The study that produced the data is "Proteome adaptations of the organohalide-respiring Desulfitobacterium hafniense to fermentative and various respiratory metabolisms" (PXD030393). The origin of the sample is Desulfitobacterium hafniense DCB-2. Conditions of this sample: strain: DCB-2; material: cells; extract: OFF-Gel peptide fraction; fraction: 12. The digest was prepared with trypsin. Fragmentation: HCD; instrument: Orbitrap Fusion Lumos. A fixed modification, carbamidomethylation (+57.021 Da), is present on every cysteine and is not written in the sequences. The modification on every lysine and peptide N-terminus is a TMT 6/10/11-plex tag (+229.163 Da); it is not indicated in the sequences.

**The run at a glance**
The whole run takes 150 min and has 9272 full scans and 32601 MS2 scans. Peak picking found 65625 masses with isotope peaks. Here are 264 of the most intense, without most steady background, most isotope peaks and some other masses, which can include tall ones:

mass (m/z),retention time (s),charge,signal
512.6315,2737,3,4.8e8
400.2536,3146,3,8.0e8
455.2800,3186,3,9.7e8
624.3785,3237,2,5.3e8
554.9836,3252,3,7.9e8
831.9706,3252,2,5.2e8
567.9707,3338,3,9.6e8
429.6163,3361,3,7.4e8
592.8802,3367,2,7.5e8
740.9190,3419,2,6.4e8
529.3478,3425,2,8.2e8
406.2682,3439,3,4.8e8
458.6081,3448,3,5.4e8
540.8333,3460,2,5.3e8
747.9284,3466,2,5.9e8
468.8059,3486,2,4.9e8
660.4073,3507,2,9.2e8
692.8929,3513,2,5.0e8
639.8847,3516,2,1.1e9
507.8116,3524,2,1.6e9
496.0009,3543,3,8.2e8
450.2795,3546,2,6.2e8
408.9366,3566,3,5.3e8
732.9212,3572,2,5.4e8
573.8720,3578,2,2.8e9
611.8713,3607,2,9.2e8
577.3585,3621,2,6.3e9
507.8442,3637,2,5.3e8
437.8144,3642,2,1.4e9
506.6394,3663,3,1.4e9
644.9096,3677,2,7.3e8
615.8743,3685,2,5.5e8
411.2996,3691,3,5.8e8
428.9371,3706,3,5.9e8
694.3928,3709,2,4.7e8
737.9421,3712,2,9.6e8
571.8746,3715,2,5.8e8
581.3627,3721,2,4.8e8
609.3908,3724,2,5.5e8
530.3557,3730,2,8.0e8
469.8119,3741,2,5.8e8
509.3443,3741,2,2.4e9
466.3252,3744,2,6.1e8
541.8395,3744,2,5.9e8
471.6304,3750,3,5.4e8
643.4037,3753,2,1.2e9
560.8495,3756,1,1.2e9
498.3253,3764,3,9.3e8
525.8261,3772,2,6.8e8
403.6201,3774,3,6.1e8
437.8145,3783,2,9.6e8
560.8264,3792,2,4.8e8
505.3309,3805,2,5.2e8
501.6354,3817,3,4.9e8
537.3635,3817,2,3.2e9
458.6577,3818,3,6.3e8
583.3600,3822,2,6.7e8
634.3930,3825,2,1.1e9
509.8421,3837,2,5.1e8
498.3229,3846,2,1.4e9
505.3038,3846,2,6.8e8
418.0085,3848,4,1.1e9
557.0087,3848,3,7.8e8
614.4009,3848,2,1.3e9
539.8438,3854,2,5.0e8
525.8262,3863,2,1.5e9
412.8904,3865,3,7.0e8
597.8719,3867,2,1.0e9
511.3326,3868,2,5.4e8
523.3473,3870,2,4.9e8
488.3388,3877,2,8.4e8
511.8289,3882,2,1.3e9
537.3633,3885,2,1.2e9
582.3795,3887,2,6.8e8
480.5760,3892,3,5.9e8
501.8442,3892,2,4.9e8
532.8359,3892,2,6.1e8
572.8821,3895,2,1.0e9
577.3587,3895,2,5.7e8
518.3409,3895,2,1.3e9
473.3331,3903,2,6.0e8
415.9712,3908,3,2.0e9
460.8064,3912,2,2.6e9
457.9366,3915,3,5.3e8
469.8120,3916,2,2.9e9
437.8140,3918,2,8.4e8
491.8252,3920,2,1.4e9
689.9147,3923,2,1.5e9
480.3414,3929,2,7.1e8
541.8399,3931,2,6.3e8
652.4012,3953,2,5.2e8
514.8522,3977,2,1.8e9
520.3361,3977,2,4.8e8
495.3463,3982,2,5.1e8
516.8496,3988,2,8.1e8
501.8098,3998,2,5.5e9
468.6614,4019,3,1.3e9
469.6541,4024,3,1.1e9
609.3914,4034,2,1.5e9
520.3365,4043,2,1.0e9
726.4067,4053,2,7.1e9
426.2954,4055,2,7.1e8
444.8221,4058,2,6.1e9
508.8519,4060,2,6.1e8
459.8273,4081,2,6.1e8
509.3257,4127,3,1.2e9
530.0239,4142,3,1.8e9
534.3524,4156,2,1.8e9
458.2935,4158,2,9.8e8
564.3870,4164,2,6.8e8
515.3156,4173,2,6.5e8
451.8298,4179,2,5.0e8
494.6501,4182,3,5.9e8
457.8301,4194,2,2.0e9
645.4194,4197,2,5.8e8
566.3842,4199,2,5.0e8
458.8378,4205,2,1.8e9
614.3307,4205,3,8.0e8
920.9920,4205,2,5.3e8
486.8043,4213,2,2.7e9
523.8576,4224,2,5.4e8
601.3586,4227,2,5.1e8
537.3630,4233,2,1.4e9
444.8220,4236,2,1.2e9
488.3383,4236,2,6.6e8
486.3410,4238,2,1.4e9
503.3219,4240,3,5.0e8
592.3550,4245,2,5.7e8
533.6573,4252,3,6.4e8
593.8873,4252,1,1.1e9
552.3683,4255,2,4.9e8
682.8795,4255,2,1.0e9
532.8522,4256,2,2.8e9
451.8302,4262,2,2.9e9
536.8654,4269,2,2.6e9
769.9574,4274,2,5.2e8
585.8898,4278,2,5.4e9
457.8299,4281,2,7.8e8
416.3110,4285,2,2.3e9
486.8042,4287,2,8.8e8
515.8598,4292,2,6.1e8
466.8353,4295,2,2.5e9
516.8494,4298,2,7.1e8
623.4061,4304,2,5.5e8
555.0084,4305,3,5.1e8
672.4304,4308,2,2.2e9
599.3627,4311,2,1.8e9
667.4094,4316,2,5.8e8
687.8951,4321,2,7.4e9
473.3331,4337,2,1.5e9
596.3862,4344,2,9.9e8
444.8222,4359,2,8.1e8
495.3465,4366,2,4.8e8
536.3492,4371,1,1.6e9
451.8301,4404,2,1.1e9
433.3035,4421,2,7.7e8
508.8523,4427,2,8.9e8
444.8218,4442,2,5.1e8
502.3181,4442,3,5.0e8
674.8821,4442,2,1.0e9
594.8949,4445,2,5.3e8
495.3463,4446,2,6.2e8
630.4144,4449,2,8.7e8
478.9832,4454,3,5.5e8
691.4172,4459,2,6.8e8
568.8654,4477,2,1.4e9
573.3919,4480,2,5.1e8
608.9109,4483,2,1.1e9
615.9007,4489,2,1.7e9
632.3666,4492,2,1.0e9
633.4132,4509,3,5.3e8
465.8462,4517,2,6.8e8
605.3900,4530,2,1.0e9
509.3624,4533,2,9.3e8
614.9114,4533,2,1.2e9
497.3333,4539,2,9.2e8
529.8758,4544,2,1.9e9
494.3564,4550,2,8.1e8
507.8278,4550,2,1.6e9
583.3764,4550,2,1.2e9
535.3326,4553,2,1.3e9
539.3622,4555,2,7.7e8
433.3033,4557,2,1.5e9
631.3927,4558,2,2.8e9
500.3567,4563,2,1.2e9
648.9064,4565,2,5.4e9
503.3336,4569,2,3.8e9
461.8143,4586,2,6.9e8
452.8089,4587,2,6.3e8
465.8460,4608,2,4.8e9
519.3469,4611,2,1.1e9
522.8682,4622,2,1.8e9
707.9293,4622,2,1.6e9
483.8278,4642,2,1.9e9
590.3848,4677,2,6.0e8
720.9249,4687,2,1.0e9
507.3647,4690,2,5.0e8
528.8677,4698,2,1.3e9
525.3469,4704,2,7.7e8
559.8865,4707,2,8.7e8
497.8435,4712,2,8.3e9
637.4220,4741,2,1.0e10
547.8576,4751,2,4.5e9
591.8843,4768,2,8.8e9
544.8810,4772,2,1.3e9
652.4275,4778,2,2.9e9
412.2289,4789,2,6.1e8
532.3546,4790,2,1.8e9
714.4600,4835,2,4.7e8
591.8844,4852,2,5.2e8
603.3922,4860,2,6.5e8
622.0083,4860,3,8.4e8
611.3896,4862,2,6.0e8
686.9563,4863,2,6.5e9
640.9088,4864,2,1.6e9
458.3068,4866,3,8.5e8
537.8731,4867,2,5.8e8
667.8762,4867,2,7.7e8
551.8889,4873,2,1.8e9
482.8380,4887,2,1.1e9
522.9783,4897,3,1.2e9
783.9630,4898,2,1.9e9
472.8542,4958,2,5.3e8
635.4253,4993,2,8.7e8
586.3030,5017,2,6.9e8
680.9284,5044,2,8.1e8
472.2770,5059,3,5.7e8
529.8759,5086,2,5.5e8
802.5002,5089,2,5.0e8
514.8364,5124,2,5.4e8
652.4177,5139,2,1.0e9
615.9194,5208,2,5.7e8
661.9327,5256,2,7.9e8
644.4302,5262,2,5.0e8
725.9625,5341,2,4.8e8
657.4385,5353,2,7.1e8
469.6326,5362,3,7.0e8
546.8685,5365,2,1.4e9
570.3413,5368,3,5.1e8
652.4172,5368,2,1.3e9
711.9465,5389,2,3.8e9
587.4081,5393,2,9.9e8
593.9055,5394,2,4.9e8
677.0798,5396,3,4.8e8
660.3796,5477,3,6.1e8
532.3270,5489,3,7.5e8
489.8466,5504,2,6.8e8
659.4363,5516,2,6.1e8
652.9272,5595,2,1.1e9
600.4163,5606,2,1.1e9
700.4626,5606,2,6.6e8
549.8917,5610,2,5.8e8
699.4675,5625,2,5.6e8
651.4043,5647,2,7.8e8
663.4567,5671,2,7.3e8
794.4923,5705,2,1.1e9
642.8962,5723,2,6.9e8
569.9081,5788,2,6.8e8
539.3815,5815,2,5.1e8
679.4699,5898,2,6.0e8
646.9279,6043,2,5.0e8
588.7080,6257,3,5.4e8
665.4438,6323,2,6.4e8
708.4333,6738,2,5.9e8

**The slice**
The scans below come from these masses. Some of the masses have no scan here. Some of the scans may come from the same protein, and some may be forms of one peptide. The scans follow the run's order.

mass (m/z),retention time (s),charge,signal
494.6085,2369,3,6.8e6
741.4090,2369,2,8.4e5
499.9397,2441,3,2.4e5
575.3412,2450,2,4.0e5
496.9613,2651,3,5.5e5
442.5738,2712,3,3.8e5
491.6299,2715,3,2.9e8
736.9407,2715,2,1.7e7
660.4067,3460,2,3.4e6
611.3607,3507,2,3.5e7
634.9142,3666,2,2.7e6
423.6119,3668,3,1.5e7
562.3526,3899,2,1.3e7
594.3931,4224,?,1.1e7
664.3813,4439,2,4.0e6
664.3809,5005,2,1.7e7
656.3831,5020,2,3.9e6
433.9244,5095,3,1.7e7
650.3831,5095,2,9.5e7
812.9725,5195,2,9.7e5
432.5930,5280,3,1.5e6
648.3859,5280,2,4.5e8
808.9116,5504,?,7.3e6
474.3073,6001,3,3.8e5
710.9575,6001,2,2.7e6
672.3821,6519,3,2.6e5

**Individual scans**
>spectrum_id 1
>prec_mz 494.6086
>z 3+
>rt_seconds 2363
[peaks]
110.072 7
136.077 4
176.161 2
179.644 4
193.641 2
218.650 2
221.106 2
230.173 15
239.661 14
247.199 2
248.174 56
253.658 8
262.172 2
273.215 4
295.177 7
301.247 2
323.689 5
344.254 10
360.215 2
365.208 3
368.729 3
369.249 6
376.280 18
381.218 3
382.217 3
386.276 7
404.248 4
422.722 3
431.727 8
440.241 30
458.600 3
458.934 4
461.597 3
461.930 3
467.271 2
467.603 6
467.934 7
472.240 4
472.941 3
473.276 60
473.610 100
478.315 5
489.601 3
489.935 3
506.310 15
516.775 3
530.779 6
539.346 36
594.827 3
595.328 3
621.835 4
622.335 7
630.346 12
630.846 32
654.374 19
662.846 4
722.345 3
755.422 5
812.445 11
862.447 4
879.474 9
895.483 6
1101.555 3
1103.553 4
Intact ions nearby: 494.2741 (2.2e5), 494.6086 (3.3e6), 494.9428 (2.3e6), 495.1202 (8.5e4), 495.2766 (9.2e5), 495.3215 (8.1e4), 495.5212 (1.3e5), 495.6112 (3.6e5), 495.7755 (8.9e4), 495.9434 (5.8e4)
Annotated peaks:
- y1+ +K, 376.28
- y2+ +Y, 539.35
- y3+ +D, 654.37
- y4+ +T, 755.42
- y5+ +G, 812.45
- b1+ +R, 386.28
- b1++, 193.64
- b2++ +H, 262.17
- b6++, 472.24
- y6-CH4SO+, 895.48
- b2-NH3+, 506.31
- b2-NH3++, 253.66
- b6-CH4SO+, 879.47
- prec-CH4SO+++, 473.28
- imm H, 110.07
- imm Y, 136.08
- tag ion, 230.17
- prec-CH4SO+++ iso1, 473.61
Hits:
  RHM(ox)GTDYK 99%
Source protein: Chaperone protein DnaK (dnaK, B8FUN4)

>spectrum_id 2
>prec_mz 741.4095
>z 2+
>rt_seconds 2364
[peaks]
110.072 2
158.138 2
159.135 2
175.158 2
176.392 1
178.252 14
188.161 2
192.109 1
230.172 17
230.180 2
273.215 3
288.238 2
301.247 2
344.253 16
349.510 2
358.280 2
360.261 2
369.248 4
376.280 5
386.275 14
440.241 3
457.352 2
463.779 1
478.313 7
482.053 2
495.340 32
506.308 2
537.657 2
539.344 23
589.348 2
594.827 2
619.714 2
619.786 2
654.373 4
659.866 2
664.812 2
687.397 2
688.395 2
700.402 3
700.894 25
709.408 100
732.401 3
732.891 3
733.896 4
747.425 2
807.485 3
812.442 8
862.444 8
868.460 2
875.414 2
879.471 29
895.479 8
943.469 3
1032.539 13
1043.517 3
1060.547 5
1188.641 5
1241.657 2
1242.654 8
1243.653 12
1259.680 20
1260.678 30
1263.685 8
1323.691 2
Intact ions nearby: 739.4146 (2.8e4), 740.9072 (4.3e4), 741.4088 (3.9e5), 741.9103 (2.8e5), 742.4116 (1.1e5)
The same neutral mass as scan 1, at another charge and at about the same time. Recurring here: scan 1's b1+, y1+, y2+, y3+ and y5+.
Annotated peaks:
- y1+ +K, 376.28
- y2+ +Y, 539.34
- y3+ +D, 654.37
- y5+ +GT, 812.44
- b1+ +R, 386.28
- b6+, 943.47
- y6-CH4SO+, 895.48
- y7-CH4SO+, 1032.54
- b2-NH3+, 506.31
- b6-CH4SO+, 879.47
- a1+, 358.28
- a2+, 495.34
- prec-CH4SO++, 709.41
- prec-H2O++, 732.40
- prec-NH3++, 732.89
- imm H, 110.07
- tag ion, 230.17
Hits:
  RHM(ox)GTDYK 99%
Source protein: Chaperone protein DnaK (dnaK, B8FUN4)

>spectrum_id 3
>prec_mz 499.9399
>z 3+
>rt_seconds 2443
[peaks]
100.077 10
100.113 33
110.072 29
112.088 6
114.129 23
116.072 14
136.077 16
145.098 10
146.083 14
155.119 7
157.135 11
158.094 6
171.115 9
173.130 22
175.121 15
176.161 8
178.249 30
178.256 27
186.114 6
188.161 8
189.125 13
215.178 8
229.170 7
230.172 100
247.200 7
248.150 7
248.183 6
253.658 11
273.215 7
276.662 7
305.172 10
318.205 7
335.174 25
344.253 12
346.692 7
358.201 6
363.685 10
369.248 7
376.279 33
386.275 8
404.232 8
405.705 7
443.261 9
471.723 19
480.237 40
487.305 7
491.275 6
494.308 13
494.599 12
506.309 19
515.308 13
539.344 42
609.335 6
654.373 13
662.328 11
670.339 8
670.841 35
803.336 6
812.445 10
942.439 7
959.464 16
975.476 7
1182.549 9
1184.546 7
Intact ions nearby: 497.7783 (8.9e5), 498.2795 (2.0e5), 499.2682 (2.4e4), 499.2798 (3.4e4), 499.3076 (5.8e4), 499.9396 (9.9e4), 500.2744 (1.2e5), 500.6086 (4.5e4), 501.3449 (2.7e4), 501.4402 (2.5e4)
Annotated peaks: -
Hits: none found

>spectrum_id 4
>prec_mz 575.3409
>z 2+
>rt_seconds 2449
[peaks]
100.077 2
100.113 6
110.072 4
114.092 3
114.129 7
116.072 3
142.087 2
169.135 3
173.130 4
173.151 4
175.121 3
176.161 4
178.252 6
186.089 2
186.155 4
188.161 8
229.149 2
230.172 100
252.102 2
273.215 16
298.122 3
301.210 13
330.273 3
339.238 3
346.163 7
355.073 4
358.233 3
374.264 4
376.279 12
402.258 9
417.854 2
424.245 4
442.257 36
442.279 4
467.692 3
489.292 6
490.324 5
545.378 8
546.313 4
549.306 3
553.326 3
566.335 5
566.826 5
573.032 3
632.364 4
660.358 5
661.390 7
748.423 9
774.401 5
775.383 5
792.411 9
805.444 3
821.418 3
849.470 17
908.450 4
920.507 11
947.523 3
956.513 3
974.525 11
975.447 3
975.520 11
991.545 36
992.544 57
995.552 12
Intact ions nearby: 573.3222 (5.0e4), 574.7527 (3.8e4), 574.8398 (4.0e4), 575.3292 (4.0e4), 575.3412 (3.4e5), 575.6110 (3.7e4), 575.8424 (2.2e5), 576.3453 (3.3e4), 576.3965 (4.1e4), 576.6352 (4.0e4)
Annotated peaks:
- y1+ +K, 376.28
- y2+ +N, 490.32
- y4+ +GN, 661.39
- y5+ +S, 748.42
- y6+ +T, 849.47
- b1+ +A, 301.21
- b2+ +T, 402.26
- b3+ +S, 489.29
- b4+ +G, 546.31
- b5+ +N, 660.36
- b6+ +N, 774.40
- a1+, 273.22
- a2+, 374.26
- a5+, 632.36
- prec-H2O++, 566.34
- prec-NH3++, 566.83
- tag ion, 230.17
Hits:
  ATSGNNK 99%
Source protein: Chaperone protein DnaK (dnaK, B8FUN4)

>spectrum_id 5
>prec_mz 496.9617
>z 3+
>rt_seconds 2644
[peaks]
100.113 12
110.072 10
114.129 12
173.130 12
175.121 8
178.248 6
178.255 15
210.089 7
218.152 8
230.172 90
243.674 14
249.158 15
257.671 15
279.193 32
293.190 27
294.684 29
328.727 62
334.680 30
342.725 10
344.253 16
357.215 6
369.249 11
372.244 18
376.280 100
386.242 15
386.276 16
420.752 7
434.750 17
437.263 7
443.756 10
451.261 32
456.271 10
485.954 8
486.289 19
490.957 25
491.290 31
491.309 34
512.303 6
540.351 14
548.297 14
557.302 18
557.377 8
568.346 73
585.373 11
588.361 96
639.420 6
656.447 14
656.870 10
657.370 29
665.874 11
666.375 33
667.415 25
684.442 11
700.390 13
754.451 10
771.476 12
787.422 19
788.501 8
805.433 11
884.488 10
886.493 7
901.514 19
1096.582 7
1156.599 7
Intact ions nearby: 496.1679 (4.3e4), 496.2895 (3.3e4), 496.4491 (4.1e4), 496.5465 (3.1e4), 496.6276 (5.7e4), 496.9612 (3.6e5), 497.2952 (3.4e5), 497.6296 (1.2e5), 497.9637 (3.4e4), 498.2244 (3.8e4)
Annotated peaks: -
Hits: none found

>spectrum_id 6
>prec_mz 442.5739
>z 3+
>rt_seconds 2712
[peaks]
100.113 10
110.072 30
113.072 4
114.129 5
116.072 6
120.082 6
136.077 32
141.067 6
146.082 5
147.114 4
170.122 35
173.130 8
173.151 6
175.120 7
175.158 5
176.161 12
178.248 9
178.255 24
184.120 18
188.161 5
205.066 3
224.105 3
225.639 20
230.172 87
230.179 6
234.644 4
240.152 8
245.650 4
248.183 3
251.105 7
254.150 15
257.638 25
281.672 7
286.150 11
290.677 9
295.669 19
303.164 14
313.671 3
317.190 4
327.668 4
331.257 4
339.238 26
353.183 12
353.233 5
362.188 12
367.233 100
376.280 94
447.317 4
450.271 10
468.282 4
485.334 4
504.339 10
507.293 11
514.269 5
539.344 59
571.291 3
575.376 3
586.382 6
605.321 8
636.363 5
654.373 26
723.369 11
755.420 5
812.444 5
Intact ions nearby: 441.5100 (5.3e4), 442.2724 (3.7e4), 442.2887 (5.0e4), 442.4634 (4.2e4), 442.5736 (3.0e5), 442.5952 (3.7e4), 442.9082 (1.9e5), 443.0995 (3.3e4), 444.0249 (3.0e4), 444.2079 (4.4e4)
Against scan 1, this peptide measures about 156.10 Da lighter. The peaks in common include scan 1's y1+, y2+, y3+, y4+ and y5+. Shifted by that mass, divided by the ion's charge: that scan's b2++ to 184.12 (b1++ here).
Annotated peaks:
- y1+ +K, 376.28
- y2+ +Y, 539.34
- y3+ +D, 654.37
- y4+ +T, 755.42
- y5+ +G, 812.44
- b1+ +H, 367.23
- b1++, 184.12
- b2+ +M(ox), 514.27
- b2++, 257.64
- b3+ +G, 571.29
- b3++, 286.15
- y3-H2O+, 636.36
- b2-CH4SO+, 450.27
- b3-CH4SO+, 507.29
- b4-H2O++, 327.67
- b5-CH4SO+, 723.37
- a1+, 339.24
- int(M(ox)G), 205.07
- imm H, 110.07
- imm Y, 136.08
- tag ion, 230.17
Hits:
  HM(ox)GTDYK 99%
Source protein: Chaperone protein DnaK (dnaK, B8FUN4)

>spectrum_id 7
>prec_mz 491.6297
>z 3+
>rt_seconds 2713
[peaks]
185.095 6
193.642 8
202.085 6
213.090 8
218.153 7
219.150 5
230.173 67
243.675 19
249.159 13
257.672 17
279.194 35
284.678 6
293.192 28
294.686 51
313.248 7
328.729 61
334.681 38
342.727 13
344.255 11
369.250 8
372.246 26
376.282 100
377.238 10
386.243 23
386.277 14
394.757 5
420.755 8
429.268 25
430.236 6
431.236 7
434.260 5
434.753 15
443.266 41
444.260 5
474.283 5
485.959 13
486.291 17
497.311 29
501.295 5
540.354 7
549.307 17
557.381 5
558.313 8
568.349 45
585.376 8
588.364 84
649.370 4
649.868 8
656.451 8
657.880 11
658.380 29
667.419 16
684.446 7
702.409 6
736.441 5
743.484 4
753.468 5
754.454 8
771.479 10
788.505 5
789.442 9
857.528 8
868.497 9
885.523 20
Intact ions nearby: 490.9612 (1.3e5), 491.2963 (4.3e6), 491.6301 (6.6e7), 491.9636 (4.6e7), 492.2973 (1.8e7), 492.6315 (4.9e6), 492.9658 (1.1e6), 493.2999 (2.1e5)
Annotated peaks:
- y1+ +K, 376.28
- y3+ +PD, 588.36
- y3++, 294.69
- y4+ +N, 702.41
- y5+ +S, 789.44
- b1+ +R, 386.28
- b1++, 193.64
- b2++ +Q, 257.67
- b3+ +A, 585.38
- b3++, 293.19
- b4+ +V, 684.45
- b4++, 342.73
- b5+ +S, 771.48
- b5++, 386.24
- b6+ +N, 885.52
- b6++, 443.27
- b8++ +PD, 549.31
- y2-NH3+, 474.28
- b2-NH3+, 497.31
- b2-NH3++, 249.16
- b3-NH3+, 568.35
- b3-NH3++, 284.68
- b4-NH3+, 667.42
- b5-H2O+, 753.47
- b5-NH3+, 754.45
- b5-H2O++, 377.24
- b6-NH3+, 868.50
- b6-H2O++, 434.26
- b6-NH3++, 434.75
- a3+, 557.38
- a4+, 656.45
- a5+, 743.48
- a6+, 857.53
- prec-NH3+++, 485.96
- int(PD-CO), 185.10
- int(SN), 202.09
- int(PD), 213.09
- tag ion, 230.17
- prec-NH3+++ iso1, 486.29
Hits:
  RQAVSNPDK 99%
Source protein: Chaperone protein DnaK (dnaK, B8FUN4)

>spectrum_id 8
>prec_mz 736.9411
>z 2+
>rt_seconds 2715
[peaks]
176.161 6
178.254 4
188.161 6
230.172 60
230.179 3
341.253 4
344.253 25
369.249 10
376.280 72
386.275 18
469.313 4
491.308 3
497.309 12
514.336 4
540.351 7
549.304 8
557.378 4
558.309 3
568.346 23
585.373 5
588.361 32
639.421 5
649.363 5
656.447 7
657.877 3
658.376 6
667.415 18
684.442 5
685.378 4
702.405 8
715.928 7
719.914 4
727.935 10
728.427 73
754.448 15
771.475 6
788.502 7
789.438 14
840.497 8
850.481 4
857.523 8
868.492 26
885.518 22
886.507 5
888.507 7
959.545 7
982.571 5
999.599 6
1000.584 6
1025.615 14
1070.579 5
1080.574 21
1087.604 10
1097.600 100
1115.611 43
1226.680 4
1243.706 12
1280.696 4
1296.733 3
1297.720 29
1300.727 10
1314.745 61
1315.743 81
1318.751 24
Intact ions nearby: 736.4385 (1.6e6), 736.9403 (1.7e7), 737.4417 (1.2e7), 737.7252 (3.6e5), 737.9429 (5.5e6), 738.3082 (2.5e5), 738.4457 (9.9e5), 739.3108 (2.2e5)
Same neutral mass as scan 7, in a different charge state and at about the same time. Shared peaks include scan 7's b4+, b5+, b6+, b8++, y1+, y3+, y4+ and y5+.
Annotated peaks:
- y1+ +K, 376.28
- y2+ +D, 491.31
- y3+ +P, 588.36
- y4+ +N, 702.41
- y5+ +S, 789.44
- y6+ +V, 888.51
- y7+ +A, 959.55
- y8+ +Q, 1087.60
- b1+ +R, 386.28
- b2+ +Q, 514.34
- b3+ +A, 585.37
- b4+ +V, 684.44
- b5+ +S, 771.48
- b6+ +N, 885.52
- b7+ +P, 982.57
- b8+ +D, 1097.60
- b8++, 549.30
- y4-NH3+, 685.38
- y8-NH3+, 1070.58
- b2-NH3+, 497.31
- b3-NH3+, 568.35
- b4-NH3+, 667.42
- b5-NH3+, 754.45
- b6-NH3+, 868.49
- b8-NH3+, 1080.57
- a3+, 557.38
- a4+, 656.45
- a6+, 857.52
- prec-H2O++, 727.94
- prec-NH3++, 728.43
- tag ion, 230.17
Hits:
  RQAVSNPDK 99%
Source protein: Chaperone protein DnaK (dnaK, B8FUN4)

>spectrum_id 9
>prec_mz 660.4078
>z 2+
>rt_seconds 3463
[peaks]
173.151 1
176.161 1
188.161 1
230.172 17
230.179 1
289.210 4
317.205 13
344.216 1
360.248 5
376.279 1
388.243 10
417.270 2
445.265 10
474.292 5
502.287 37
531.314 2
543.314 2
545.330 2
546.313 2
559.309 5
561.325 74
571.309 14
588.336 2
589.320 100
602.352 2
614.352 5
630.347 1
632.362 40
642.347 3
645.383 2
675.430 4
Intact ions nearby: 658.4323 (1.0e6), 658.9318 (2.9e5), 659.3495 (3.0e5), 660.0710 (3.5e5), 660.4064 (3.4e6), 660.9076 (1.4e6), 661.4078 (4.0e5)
Annotated peaks:
- y1+ +K, 376.28
- y4+ +PTT, 675.43
- b1+ +N, 344.22
- b2+ +T, 445.27
- b3+ +T, 546.31
- b4+ +V, 645.38
- a2+, 417.27
- tag ion, 230.17
Hits:
  NTTVPTTK 90%
Source protein: Chaperone protein DnaK (dnaK, B8FUN4)

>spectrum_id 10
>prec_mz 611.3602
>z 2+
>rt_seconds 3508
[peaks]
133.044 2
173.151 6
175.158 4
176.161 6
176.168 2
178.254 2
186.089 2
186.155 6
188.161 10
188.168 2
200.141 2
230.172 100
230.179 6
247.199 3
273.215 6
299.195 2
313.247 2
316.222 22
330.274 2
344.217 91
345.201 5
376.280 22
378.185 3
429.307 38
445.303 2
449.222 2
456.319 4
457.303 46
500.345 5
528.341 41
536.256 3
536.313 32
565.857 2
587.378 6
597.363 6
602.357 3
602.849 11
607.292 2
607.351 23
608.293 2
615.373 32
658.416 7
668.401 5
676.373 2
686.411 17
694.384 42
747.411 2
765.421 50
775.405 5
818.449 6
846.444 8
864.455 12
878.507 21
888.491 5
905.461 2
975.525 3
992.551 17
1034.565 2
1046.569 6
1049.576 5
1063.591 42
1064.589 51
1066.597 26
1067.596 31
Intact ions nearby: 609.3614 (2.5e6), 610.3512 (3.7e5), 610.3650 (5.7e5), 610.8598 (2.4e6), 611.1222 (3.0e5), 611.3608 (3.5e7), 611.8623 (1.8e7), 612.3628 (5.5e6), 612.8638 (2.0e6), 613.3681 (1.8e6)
Annotated peaks:
- y1+ +K, 376.28
- y2+ +C, 536.31
- y3+ +A, 607.35
- y4+ +S, 694.38
- y5+ +A, 765.42
- y6+ +I, 878.51
- b1+ +N, 344.22
- b2+ +I, 457.30
- b3+ +A, 528.34
- b4+ +S, 615.37
- b5+ +A, 686.41
- b6+ +C, 846.44
- y4-H2O+, 676.37
- y5-H2O+, 747.41
- b4-H2O+, 597.36
- b5-H2O+, 668.40
- a1+, 316.22
- a2+, 429.31
- a3+, 500.35
- a4+, 587.38
- a5+, 658.42
- a6+, 818.45
- prec-H2O++, 602.36
- prec-NH3++, 602.85
- imm C(cam), 133.04
- tag ion, 230.17
Hits:
  NIASACK 99%
Source protein: dTDP-4-dehydrorhamnose reductase (Dhaf_4467, B8FVR8)

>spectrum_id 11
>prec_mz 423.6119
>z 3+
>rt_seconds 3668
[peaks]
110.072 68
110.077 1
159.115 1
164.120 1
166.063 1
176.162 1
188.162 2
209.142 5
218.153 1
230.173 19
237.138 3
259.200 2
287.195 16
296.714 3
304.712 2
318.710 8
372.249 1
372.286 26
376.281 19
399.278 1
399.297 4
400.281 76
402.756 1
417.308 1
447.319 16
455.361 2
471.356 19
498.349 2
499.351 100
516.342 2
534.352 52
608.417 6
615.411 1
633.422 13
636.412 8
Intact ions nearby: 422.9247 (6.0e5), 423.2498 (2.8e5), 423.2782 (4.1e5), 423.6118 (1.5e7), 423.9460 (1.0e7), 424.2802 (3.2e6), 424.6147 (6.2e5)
Annotated peaks:
- y1+ +K, 376.28
- y2+ +A, 447.32
- y3+ +S, 534.35
- y4+ +V, 633.42
- b1+ +G, 287.20
- b2+ +I, 400.28
- b3+ +V, 499.35
- b4+ +H, 636.41
- b4++, 318.71
- y3-H2O+, 516.34
- y4-H2O+, 615.41
- b6-H2O++, 402.76
- a1+, 259.20
- a2+, 372.29
- a3+, 471.36
- a4+, 608.42
- int(VH-CO), 209.14
- int(VH), 237.14
- imm H, 110.07
- tag ion, 230.17
Hits:
  GIVHVSAK 99%
Source protein: Chaperone protein DnaK (dnaK, B8FUN4)

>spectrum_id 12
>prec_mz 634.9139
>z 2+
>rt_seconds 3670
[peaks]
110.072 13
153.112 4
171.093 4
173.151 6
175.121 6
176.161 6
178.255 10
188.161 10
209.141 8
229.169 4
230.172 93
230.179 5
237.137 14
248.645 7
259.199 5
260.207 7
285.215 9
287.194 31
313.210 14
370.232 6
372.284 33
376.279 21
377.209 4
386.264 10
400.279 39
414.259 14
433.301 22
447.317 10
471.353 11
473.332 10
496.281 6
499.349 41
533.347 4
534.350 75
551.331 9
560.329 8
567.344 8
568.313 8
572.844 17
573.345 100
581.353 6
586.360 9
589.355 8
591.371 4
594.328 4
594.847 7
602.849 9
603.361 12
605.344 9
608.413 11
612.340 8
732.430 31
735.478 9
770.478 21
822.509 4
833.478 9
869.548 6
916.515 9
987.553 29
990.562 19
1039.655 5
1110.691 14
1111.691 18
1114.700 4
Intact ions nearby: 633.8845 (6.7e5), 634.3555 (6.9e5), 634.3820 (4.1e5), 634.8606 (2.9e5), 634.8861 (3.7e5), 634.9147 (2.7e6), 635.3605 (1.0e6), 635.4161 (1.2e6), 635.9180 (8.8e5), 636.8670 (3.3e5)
The same neutral mass as scan 11, in a different charge state and at about the same time. The peaks in common include scan 11's b1+, b2+, b3+, y1+, y2+ and y3+.
Annotated peaks:
- y1+ +K, 376.28
- y2+ +A, 447.32
- y3+ +S, 534.35
- y5+ +HV, 770.48
- y6+ +V, 869.55
- b1+ +G, 287.19
- b2+ +I, 400.28
- b3+ +V, 499.35
- b5+ +HV, 735.48
- b6+ +S, 822.51
- a1+, 259.20
- a2+, 372.28
- a3+, 471.35
- imm H, 110.07
- tag ion, 230.17
Hits:
  GIVHVSAK 99%
Source protein: Chaperone protein DnaK (dnaK, B8FUN4)

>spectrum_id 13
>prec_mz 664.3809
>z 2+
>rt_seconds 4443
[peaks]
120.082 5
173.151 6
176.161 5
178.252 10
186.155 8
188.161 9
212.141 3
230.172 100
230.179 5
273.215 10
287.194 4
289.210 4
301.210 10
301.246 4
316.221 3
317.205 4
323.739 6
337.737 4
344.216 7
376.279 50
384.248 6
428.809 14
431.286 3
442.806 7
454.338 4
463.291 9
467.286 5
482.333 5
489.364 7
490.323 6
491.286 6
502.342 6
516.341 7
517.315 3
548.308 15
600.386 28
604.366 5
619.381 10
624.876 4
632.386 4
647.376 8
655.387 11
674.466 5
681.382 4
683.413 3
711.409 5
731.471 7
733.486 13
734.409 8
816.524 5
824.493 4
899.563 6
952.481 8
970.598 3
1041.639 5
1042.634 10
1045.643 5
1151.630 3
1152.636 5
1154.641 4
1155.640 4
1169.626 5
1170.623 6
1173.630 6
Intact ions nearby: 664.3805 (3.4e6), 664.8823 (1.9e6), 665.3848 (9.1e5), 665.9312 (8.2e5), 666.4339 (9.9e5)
Annotated peaks:
- y1+ +K, 376.28
- y3+ +SW(diox), 681.38
- b1+ +G, 287.19
- b2+ +G, 344.22
- b3+ +F, 491.29
- b4+ +G, 548.31
- b5+ +V, 647.38
- b6+ +S, 734.41
- b7+ +W(diox), 952.48
- a2+, 316.22
- a3+, 463.29
- a5+, 619.38
- imm F, 120.08
- tag ion, 230.17
Hits:
  GGFGVSW(diox)K 90%
Source protein: Ferredoxin-like protein (Dhaf_2773, B8FX78)

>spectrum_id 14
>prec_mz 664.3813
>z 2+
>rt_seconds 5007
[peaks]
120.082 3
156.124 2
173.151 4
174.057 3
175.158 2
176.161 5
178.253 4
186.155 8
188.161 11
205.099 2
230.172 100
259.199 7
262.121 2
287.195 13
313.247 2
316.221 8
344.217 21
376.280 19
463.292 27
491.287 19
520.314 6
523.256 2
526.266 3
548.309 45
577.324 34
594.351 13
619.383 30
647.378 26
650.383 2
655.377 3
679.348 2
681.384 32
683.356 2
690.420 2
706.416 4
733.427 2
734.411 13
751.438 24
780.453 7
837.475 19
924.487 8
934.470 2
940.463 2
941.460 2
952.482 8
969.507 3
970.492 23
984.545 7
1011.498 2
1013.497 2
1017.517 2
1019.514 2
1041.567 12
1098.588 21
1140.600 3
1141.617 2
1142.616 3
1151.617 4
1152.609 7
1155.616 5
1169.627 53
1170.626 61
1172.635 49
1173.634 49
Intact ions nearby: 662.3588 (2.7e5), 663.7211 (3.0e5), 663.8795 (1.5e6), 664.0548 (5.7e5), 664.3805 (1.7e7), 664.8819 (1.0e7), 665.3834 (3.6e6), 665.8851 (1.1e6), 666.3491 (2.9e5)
The same precursor as scan 13, but 9 min later. Recurring here: scan 13's b2+, b3+, b4+, b5+, b6+, b7+, y1+ and y3+.
Annotated peaks:
- y1+ +K, 376.28
- y2+ +W(diox), 594.35
- y3+ +S, 681.38
- y4+ +V, 780.45
- y5+ +G, 837.48
- y6+ +F, 984.55
- y7+ +G, 1041.57
- b1+ +G, 287.20
- b2+ +G, 344.22
- b3+ +F, 491.29
- b4+ +G, 548.31
- b5+ +V, 647.38
- b6+ +S, 734.41
- b7+ +W(diox), 952.48
- y2-NH3+, 577.32
- b7-H2O+, 934.47
- a1+, 259.20
- a2+, 316.22
- a3+, 463.29
- a4+, 520.31
- a5+, 619.38
- a6+, 706.42
- a7+, 924.49
- prec-H2O++, 655.38
- int(GFG), 262.12
- imm F, 120.08
- tag ion, 230.17
Hits:
  GGFGVSW(diox)K 90%
Source protein: Ferredoxin-like protein (Dhaf_2773, B8FX78)

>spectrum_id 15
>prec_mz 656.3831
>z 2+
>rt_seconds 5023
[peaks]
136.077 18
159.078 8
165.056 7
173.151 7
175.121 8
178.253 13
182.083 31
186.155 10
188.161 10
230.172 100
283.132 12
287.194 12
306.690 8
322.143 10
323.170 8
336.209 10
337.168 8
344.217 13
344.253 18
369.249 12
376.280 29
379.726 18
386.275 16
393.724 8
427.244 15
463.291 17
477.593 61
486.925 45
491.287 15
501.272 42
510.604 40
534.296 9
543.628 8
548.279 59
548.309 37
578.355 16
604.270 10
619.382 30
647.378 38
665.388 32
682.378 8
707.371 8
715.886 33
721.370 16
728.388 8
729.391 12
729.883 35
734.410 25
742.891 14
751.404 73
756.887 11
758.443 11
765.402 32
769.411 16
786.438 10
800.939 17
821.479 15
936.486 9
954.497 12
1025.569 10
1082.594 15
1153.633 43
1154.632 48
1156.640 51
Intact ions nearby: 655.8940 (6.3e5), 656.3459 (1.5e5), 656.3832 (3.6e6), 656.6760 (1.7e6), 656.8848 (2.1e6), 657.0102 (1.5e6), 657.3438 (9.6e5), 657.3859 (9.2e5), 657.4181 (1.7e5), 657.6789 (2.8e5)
Compared with scan 13, this peptide measures about 16.00 Da lighter. Recurring here: scan 13's b1+, b2+, b3+, b4+, b5+, b6+ and y1+. Shifted by that mass: scan 13's b7+ to 936.49, y3+ to 665.39.
Annotated peaks:
- y1+ +K, 376.28
- y2+ +W(ox), 578.36
- y3+ +S, 665.39
- y5+ +GV, 821.48
- y7+ +GF, 1025.57
- b1+ +G, 287.19
- b2+ +G, 344.22
- b3+ +F, 491.29
- b4+ +G, 548.31
- b5+ +V, 647.38
- b6+ +S, 734.41
- b7+ +W(ox), 936.49
- a3+, 463.29
- a5+, 619.38
- tag ion, 230.17
Hits:
  GGFGVSW(ox)K 90%
Source protein: Ferredoxin-like protein (Dhaf_2773, B8FX78)

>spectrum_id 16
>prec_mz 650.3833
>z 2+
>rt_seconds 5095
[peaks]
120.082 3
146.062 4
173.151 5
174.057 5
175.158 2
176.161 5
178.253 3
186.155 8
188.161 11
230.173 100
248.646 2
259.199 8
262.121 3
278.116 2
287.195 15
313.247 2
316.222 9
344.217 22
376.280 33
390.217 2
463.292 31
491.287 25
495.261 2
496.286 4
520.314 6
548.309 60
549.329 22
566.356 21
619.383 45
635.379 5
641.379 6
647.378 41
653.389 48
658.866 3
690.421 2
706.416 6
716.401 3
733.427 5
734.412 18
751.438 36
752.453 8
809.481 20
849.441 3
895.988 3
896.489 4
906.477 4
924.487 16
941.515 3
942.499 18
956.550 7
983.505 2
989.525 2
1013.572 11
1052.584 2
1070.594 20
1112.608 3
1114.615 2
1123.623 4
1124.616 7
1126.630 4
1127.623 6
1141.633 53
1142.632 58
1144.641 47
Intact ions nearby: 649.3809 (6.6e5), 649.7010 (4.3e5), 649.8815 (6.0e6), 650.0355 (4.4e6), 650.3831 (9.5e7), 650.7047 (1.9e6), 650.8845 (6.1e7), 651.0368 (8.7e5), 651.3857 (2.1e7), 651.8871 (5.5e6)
Against scan 15, the neutral mass is about 12.00 Da lighter. The peaks in common include that scan's b1+, b2+, b3+, b4+, b5+, b6+ and y1+. Moved by the same mass: scan 15's b7+ to 924.49, y2+ to 566.36, y3+ to 653.39, y5+ to 809.48, y7+ to 1013.57.
Annotated peaks:
- y1+ +K, 376.28
- y2+ +W(kyn), 566.36
- y3+ +S, 653.39
- y4+ +V, 752.45
- y5+ +G, 809.48
- y6+ +F, 956.55
- y7+ +G, 1013.57
- b1+ +G, 287.20
- b2+ +G, 344.22
- b3+ +F, 491.29
- b4+ +G, 548.31
- b5+ +V, 647.38
- b6+ +S, 734.41
- b7+ +W(kyn), 924.49
- y2-NH3+, 549.33
- y3-H2O+, 635.38
- b6-H2O+, 716.40
- b7-H2O+, 906.48
- a1+, 259.20
- a2+, 316.22
- a3+, 463.29
- a4+, 520.31
- a5+, 619.38
- a6+, 706.42
- a7+, 896.49
- prec-H2O++, 641.38
- int(GFG), 262.12
- int(SW(kyn)), 278.12
- imm F, 120.08
- tag ion, 230.17
Hits:
  GGFGVSW(kyn)K 90%
Source protein: Ferredoxin-like protein (Dhaf_2773, B8FX78)

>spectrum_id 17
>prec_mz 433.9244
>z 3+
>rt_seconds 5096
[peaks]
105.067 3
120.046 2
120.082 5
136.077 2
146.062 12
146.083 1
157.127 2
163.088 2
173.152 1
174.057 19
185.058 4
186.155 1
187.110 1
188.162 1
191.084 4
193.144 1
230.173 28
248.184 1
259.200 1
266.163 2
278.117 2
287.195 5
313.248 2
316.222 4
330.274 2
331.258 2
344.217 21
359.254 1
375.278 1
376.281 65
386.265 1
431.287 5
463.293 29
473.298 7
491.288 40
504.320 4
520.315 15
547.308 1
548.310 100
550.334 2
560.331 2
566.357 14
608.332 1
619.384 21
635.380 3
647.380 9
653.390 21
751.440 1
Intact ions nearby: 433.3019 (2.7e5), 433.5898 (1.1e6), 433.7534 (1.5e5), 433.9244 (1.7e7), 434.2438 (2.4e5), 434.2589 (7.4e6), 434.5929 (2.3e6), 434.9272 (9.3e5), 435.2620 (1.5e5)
The same neutral mass as scan 16, in a different charge state and at about the same time. The peaks in common include that scan's b1+, b2+, b3+, b4+, b5+, y1+, y2+ and y3+.
Annotated peaks:
- y1+ +K, 376.28
- y2+ +W(kyn), 566.36
- y3+ +S, 653.39
- b1+ +G, 287.20
- b2+ +G, 344.22
- b3+ +F, 491.29
- b4+ +G, 548.31
- b5+ +V, 647.38
- y1-NH3+, 359.25
- y3-H2O+, 635.38
- a1+, 259.20
- a2+, 316.22
- a3+, 463.29
- a4+, 520.32
- a5+, 619.38
- int(VS), 187.11
- int(SW(kyn)), 278.12
- imm F, 120.08
- tag ion, 230.17
Hits:
  GGFGVSW(kyn)K 90%
Source protein: Ferredoxin-like protein (Dhaf_2773, B8FX78)

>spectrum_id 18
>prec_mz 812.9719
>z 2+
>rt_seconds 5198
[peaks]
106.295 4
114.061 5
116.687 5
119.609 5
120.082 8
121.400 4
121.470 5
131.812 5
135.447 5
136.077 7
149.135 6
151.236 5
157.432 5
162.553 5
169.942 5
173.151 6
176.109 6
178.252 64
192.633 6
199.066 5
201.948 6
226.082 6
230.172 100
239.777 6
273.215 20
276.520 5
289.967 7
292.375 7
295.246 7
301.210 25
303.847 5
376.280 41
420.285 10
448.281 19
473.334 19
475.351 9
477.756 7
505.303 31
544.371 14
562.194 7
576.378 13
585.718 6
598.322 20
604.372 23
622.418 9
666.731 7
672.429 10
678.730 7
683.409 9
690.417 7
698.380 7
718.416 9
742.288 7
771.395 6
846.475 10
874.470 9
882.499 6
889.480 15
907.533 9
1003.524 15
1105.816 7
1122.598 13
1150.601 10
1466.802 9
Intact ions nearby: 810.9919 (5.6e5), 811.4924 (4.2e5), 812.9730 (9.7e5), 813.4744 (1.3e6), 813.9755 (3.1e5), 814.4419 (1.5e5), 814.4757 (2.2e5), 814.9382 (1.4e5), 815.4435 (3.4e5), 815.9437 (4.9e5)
Annotated peaks:
- y1+ +K, 376.28
- y2+ +V, 475.35
- y3+ +F, 622.42
- y6+ +GNN, 907.53
- b1+ +A, 301.21
- b2+ +F, 448.28
- b3+ +G, 505.30
- b4+ +V, 604.37
- b5+ +N, 718.42
- b7+ +GN, 889.48
- b8+ +N, 1003.52
- b9+ +F, 1150.60
- a1+, 273.22
- a2+, 420.29
- a4+, 576.38
- a5+, 690.42
- a9+, 1122.60
- imm F, 120.08
- tag ion, 230.17
Hits:
  AFGVNGNNFVK 99%
Source protein: dTDP-4-dehydrorhamnose reductase (Dhaf_4467, B8FVR8)

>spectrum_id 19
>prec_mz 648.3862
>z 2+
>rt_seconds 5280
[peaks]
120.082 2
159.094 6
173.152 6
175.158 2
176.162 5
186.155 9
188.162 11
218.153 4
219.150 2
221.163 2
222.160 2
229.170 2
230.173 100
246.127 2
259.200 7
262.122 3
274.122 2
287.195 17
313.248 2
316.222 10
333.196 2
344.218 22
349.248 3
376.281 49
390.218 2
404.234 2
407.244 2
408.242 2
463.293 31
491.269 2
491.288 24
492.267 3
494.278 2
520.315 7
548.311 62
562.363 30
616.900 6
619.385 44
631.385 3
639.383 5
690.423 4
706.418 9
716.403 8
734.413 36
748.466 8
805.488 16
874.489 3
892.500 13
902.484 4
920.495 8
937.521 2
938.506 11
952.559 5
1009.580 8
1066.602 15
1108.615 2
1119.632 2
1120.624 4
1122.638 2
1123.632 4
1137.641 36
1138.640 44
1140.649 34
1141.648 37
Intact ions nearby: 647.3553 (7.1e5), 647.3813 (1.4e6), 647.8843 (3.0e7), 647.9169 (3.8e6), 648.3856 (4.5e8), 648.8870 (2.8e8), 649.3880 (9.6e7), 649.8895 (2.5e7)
Compared with scan 17, the neutral mass is about 3.99 Da lighter. Recurring here: scan 17's b1+, b2+, b3+, b4+ and y1+. Moved by the same mass: scan 17's y2+ to 562.36.
Annotated peaks:
- y1+ +K, 376.28
- y2+ +W, 562.36
- y4+ +VS, 748.47
- y5+ +G, 805.49
- y6+ +F, 952.56
- y7+ +G, 1009.58
- b1+ +G, 287.20
- b2+ +G, 344.22
- b3+ +F, 491.29
- b4+ +G, 548.31
- b6+ +VS, 734.41
- b7+ +W, 920.50
- y3-H2O+, 631.39
- b6-H2O+, 716.40
- b7-H2O+, 902.48
- a1+, 259.20
- a2+, 316.22
- a3+, 463.29
- a4+, 520.32
- a6+, 706.42
- a7+, 892.50
- prec-H2O++, 639.38
- int(SW-CO), 246.13
- int(GFG), 262.12
- int(SW), 274.12
- imm F, 120.08
- imm W, 159.09
- tag ion, 230.17
Hits:
  GGFGVSWK 99%
Source protein: Ferredoxin-like protein (Dhaf_2773, B8FX78)

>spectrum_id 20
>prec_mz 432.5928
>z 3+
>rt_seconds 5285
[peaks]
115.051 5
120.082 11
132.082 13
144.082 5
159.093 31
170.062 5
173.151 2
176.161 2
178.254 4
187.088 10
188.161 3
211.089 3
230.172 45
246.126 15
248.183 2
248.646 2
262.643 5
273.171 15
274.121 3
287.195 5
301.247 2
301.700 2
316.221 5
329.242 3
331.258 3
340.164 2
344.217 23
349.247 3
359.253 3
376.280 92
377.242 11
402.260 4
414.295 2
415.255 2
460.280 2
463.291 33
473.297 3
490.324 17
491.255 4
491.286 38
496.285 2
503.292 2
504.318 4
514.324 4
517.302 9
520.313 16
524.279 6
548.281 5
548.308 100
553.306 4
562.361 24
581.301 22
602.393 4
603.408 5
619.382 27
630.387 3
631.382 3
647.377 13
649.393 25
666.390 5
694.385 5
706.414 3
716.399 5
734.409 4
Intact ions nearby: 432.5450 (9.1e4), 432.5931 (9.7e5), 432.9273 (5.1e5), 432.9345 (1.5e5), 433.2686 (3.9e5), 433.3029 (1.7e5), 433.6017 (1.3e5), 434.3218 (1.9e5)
The same neutral mass as scan 19, in a different charge state and at about the same time. Recurring here: that scan's b1+, b2+, b3+, b4+, b6+, y1+ and y2+.
Annotated peaks:
- y1+ +K, 376.28
- y2+ +W, 562.36
- y3+ +S, 649.39
- b1+ +G, 287.20
- b2+ +G, 344.22
- b3+ +F, 491.29
- b4+ +G, 548.31
- b5+ +V, 647.38
- b6+ +S, 734.41
- y1-NH3+, 359.25
- y2-NH3++, 273.17
- y3-H2O+, 631.38
- y7-H2O++, 496.29
- b6-H2O+, 716.40
- a2+, 316.22
- a3+, 463.29
- a4+, 520.31
- a5+, 619.38
- a6+, 706.41
- int(SW-CO), 246.13
- int(SW), 274.12
- imm F, 120.08
- imm W, 159.09
- tag ion, 230.17
Hits:
  GGFGVSWK 99%
Source protein: Ferredoxin-like protein (Dhaf_2773, B8FX78)

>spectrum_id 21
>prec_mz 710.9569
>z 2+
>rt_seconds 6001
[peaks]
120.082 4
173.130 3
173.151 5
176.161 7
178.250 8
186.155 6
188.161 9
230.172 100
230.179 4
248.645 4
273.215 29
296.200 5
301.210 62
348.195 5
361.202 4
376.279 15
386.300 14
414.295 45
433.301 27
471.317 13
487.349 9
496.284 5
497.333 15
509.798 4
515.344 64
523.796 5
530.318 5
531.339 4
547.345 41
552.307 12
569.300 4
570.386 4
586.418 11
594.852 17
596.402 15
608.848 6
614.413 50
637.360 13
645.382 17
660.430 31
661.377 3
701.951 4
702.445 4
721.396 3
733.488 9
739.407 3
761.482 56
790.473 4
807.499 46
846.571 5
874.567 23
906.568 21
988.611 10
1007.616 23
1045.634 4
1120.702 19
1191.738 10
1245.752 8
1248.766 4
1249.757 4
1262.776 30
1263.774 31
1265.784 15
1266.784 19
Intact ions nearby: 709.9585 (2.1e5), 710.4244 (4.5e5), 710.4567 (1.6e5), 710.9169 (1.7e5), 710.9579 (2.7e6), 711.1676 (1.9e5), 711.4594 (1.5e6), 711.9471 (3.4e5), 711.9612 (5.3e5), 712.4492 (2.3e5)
Annotated peaks:
- y1+ +K, 376.28
- y2+ +G, 433.30
- y3+ +N, 547.35
- y4+ +I, 660.43
- y5+ +F, 807.50
- y6+ +V, 906.57
- y7+ +T, 1007.62
- y8+ +L, 1120.70
- b1+ +A, 301.21
- b2+ +L, 414.30
- b3+ +T, 515.34
- b4+ +V, 614.41
- b5+ +F, 761.48
- b6+ +I, 874.57
- b7+ +N, 988.61
- b8+ +G, 1045.63
- y3-NH3+, 530.32
- y5-NH3+, 790.47
- b3-H2O+, 497.33
- b4-H2O+, 596.40
- a1+, 273.22
- a2+, 386.30
- a3+, 487.35
- a4+, 586.42
- a5+, 733.49
- a6+, 846.57
- prec-H2O++, 701.95
- prec-NH3++, 702.45
- int(TVF), 348.20
- imm F, 120.08
- tag ion, 230.17
Hits:
  ALTVFINGK 99%
Source protein: Sulfur carrier protein FdhD (fdhD, B8FZL9)

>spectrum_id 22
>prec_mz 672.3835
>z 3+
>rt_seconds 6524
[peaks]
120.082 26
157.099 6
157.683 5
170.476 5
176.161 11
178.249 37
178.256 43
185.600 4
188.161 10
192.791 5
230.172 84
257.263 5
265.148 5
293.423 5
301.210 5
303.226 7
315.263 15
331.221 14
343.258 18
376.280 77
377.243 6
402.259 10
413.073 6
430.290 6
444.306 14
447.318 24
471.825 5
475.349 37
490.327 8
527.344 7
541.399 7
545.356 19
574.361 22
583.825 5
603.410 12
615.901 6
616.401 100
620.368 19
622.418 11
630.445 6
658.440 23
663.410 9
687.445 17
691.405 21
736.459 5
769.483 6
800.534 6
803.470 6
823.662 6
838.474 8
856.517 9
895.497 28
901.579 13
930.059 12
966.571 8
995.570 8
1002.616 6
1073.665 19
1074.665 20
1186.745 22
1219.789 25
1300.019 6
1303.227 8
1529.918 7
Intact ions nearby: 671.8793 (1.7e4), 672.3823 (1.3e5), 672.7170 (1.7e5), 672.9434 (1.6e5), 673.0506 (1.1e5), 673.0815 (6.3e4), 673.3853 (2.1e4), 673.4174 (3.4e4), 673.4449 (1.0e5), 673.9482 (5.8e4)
Relative to scan 18, this peptide measures about 390.20 Da heavier. Recurring here: that scan's y1+, y2+ and y3+. Shifted by that mass: scan 18's b1+ to 691.41 (b4+ here), b2+ to 838.47 (b5+ here), b3+ to 895.50 (b6+ here).
Annotated peaks:
- y1+ +K, 376.28
- y2+ +V, 475.35
- y3+ +F, 622.42
- y4+ +N, 736.46
- b1+ +I, 343.26
- b2+ +S, 430.29
- b3+ +W(kyn), 620.37
- b4+ +A, 691.41
- b5+ +F, 838.47
- b6+ +G, 895.50
- a1+, 315.26
- a4+, 663.41
- imm F, 120.08
- tag ion, 230.17
Hits:
  ISW(kyn)AFGVNGNNFVK 90%
Source protein: dTDP-4-dehydrorhamnose reductase (Dhaf_4467, B8FVR8)

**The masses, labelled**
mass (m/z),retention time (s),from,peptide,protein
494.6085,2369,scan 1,RHM(ox)GTDYK,dnaK
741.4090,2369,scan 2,RHM(ox)GTDYK,dnaK
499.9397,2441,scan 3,unlabelled,-
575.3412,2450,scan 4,ATSGNNK,dnaK
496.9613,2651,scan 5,unlabelled,-
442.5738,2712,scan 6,HM(ox)GTDYK,dnaK
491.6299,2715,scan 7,RQAVSNPDK,dnaK
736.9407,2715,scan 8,RQAVSNPDK,dnaK
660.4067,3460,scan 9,NTTVPTTK,dnaK
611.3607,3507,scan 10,NIASACK,dTDP-4-dehydrorhamnose reductase (B8FVR8)
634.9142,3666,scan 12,GIVHVSAK,dnaK
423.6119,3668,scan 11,GIVHVSAK,dnaK
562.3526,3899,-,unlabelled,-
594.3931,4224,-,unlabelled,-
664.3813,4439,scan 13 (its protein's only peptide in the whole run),GGFGVSW(diox)K,Ferredoxin-like protein (B8FX78) (rests on one peptide)
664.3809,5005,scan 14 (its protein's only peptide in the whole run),GGFGVSW(diox)K,Ferredoxin-like protein (B8FX78) (rests on one peptide)
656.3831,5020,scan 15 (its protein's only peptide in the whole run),GGFGVSW(ox)K,Ferredoxin-like protein (B8FX78) (rests on one peptide)
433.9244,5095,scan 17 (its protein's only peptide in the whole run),GGFGVSW(kyn)K,Ferredoxin-like protein (B8FX78) (rests on one peptide)
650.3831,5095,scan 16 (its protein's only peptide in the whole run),GGFGVSW(kyn)K,Ferredoxin-like protein (B8FX78) (rests on one peptide)
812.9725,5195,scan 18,AFGVNGNNFVK,dTDP-4-dehydrorhamnose reductase (B8FVR8)
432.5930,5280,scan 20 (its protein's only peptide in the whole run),GGFGVSWK,Ferredoxin-like protein (B8FX78) (rests on one peptide)
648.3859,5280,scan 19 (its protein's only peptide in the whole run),GGFGVSWK,Ferredoxin-like protein (B8FX78) (rests on one peptide)
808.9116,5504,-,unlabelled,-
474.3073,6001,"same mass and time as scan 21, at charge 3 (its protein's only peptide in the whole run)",ALTVFINGK,fdhD (rests on one peptide)
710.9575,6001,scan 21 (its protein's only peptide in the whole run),ALTVFINGK,fdhD (rests on one peptide)
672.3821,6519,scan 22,ISW(kyn)AFGVNGNNFVK,dTDP-4-dehydrorhamnose reductase (B8FVR8)

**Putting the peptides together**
- Scans 1, 2, 4, 6, 7, 8, 9, 11 and 12: 6 peptides of Chaperone protein DnaK (dnaK, B8FUN4). These scans cover residues 56-64, 71-78, 191-197, 386-393 and 453-460 of its 614 residues.
- Scans 10, 18 and 22: 3 peptides of dTDP-4-dehydrorhamnose reductase (Dhaf_4467, B8FVR8). These scans cover residues 84-90 and 148-161 of its 287 residues.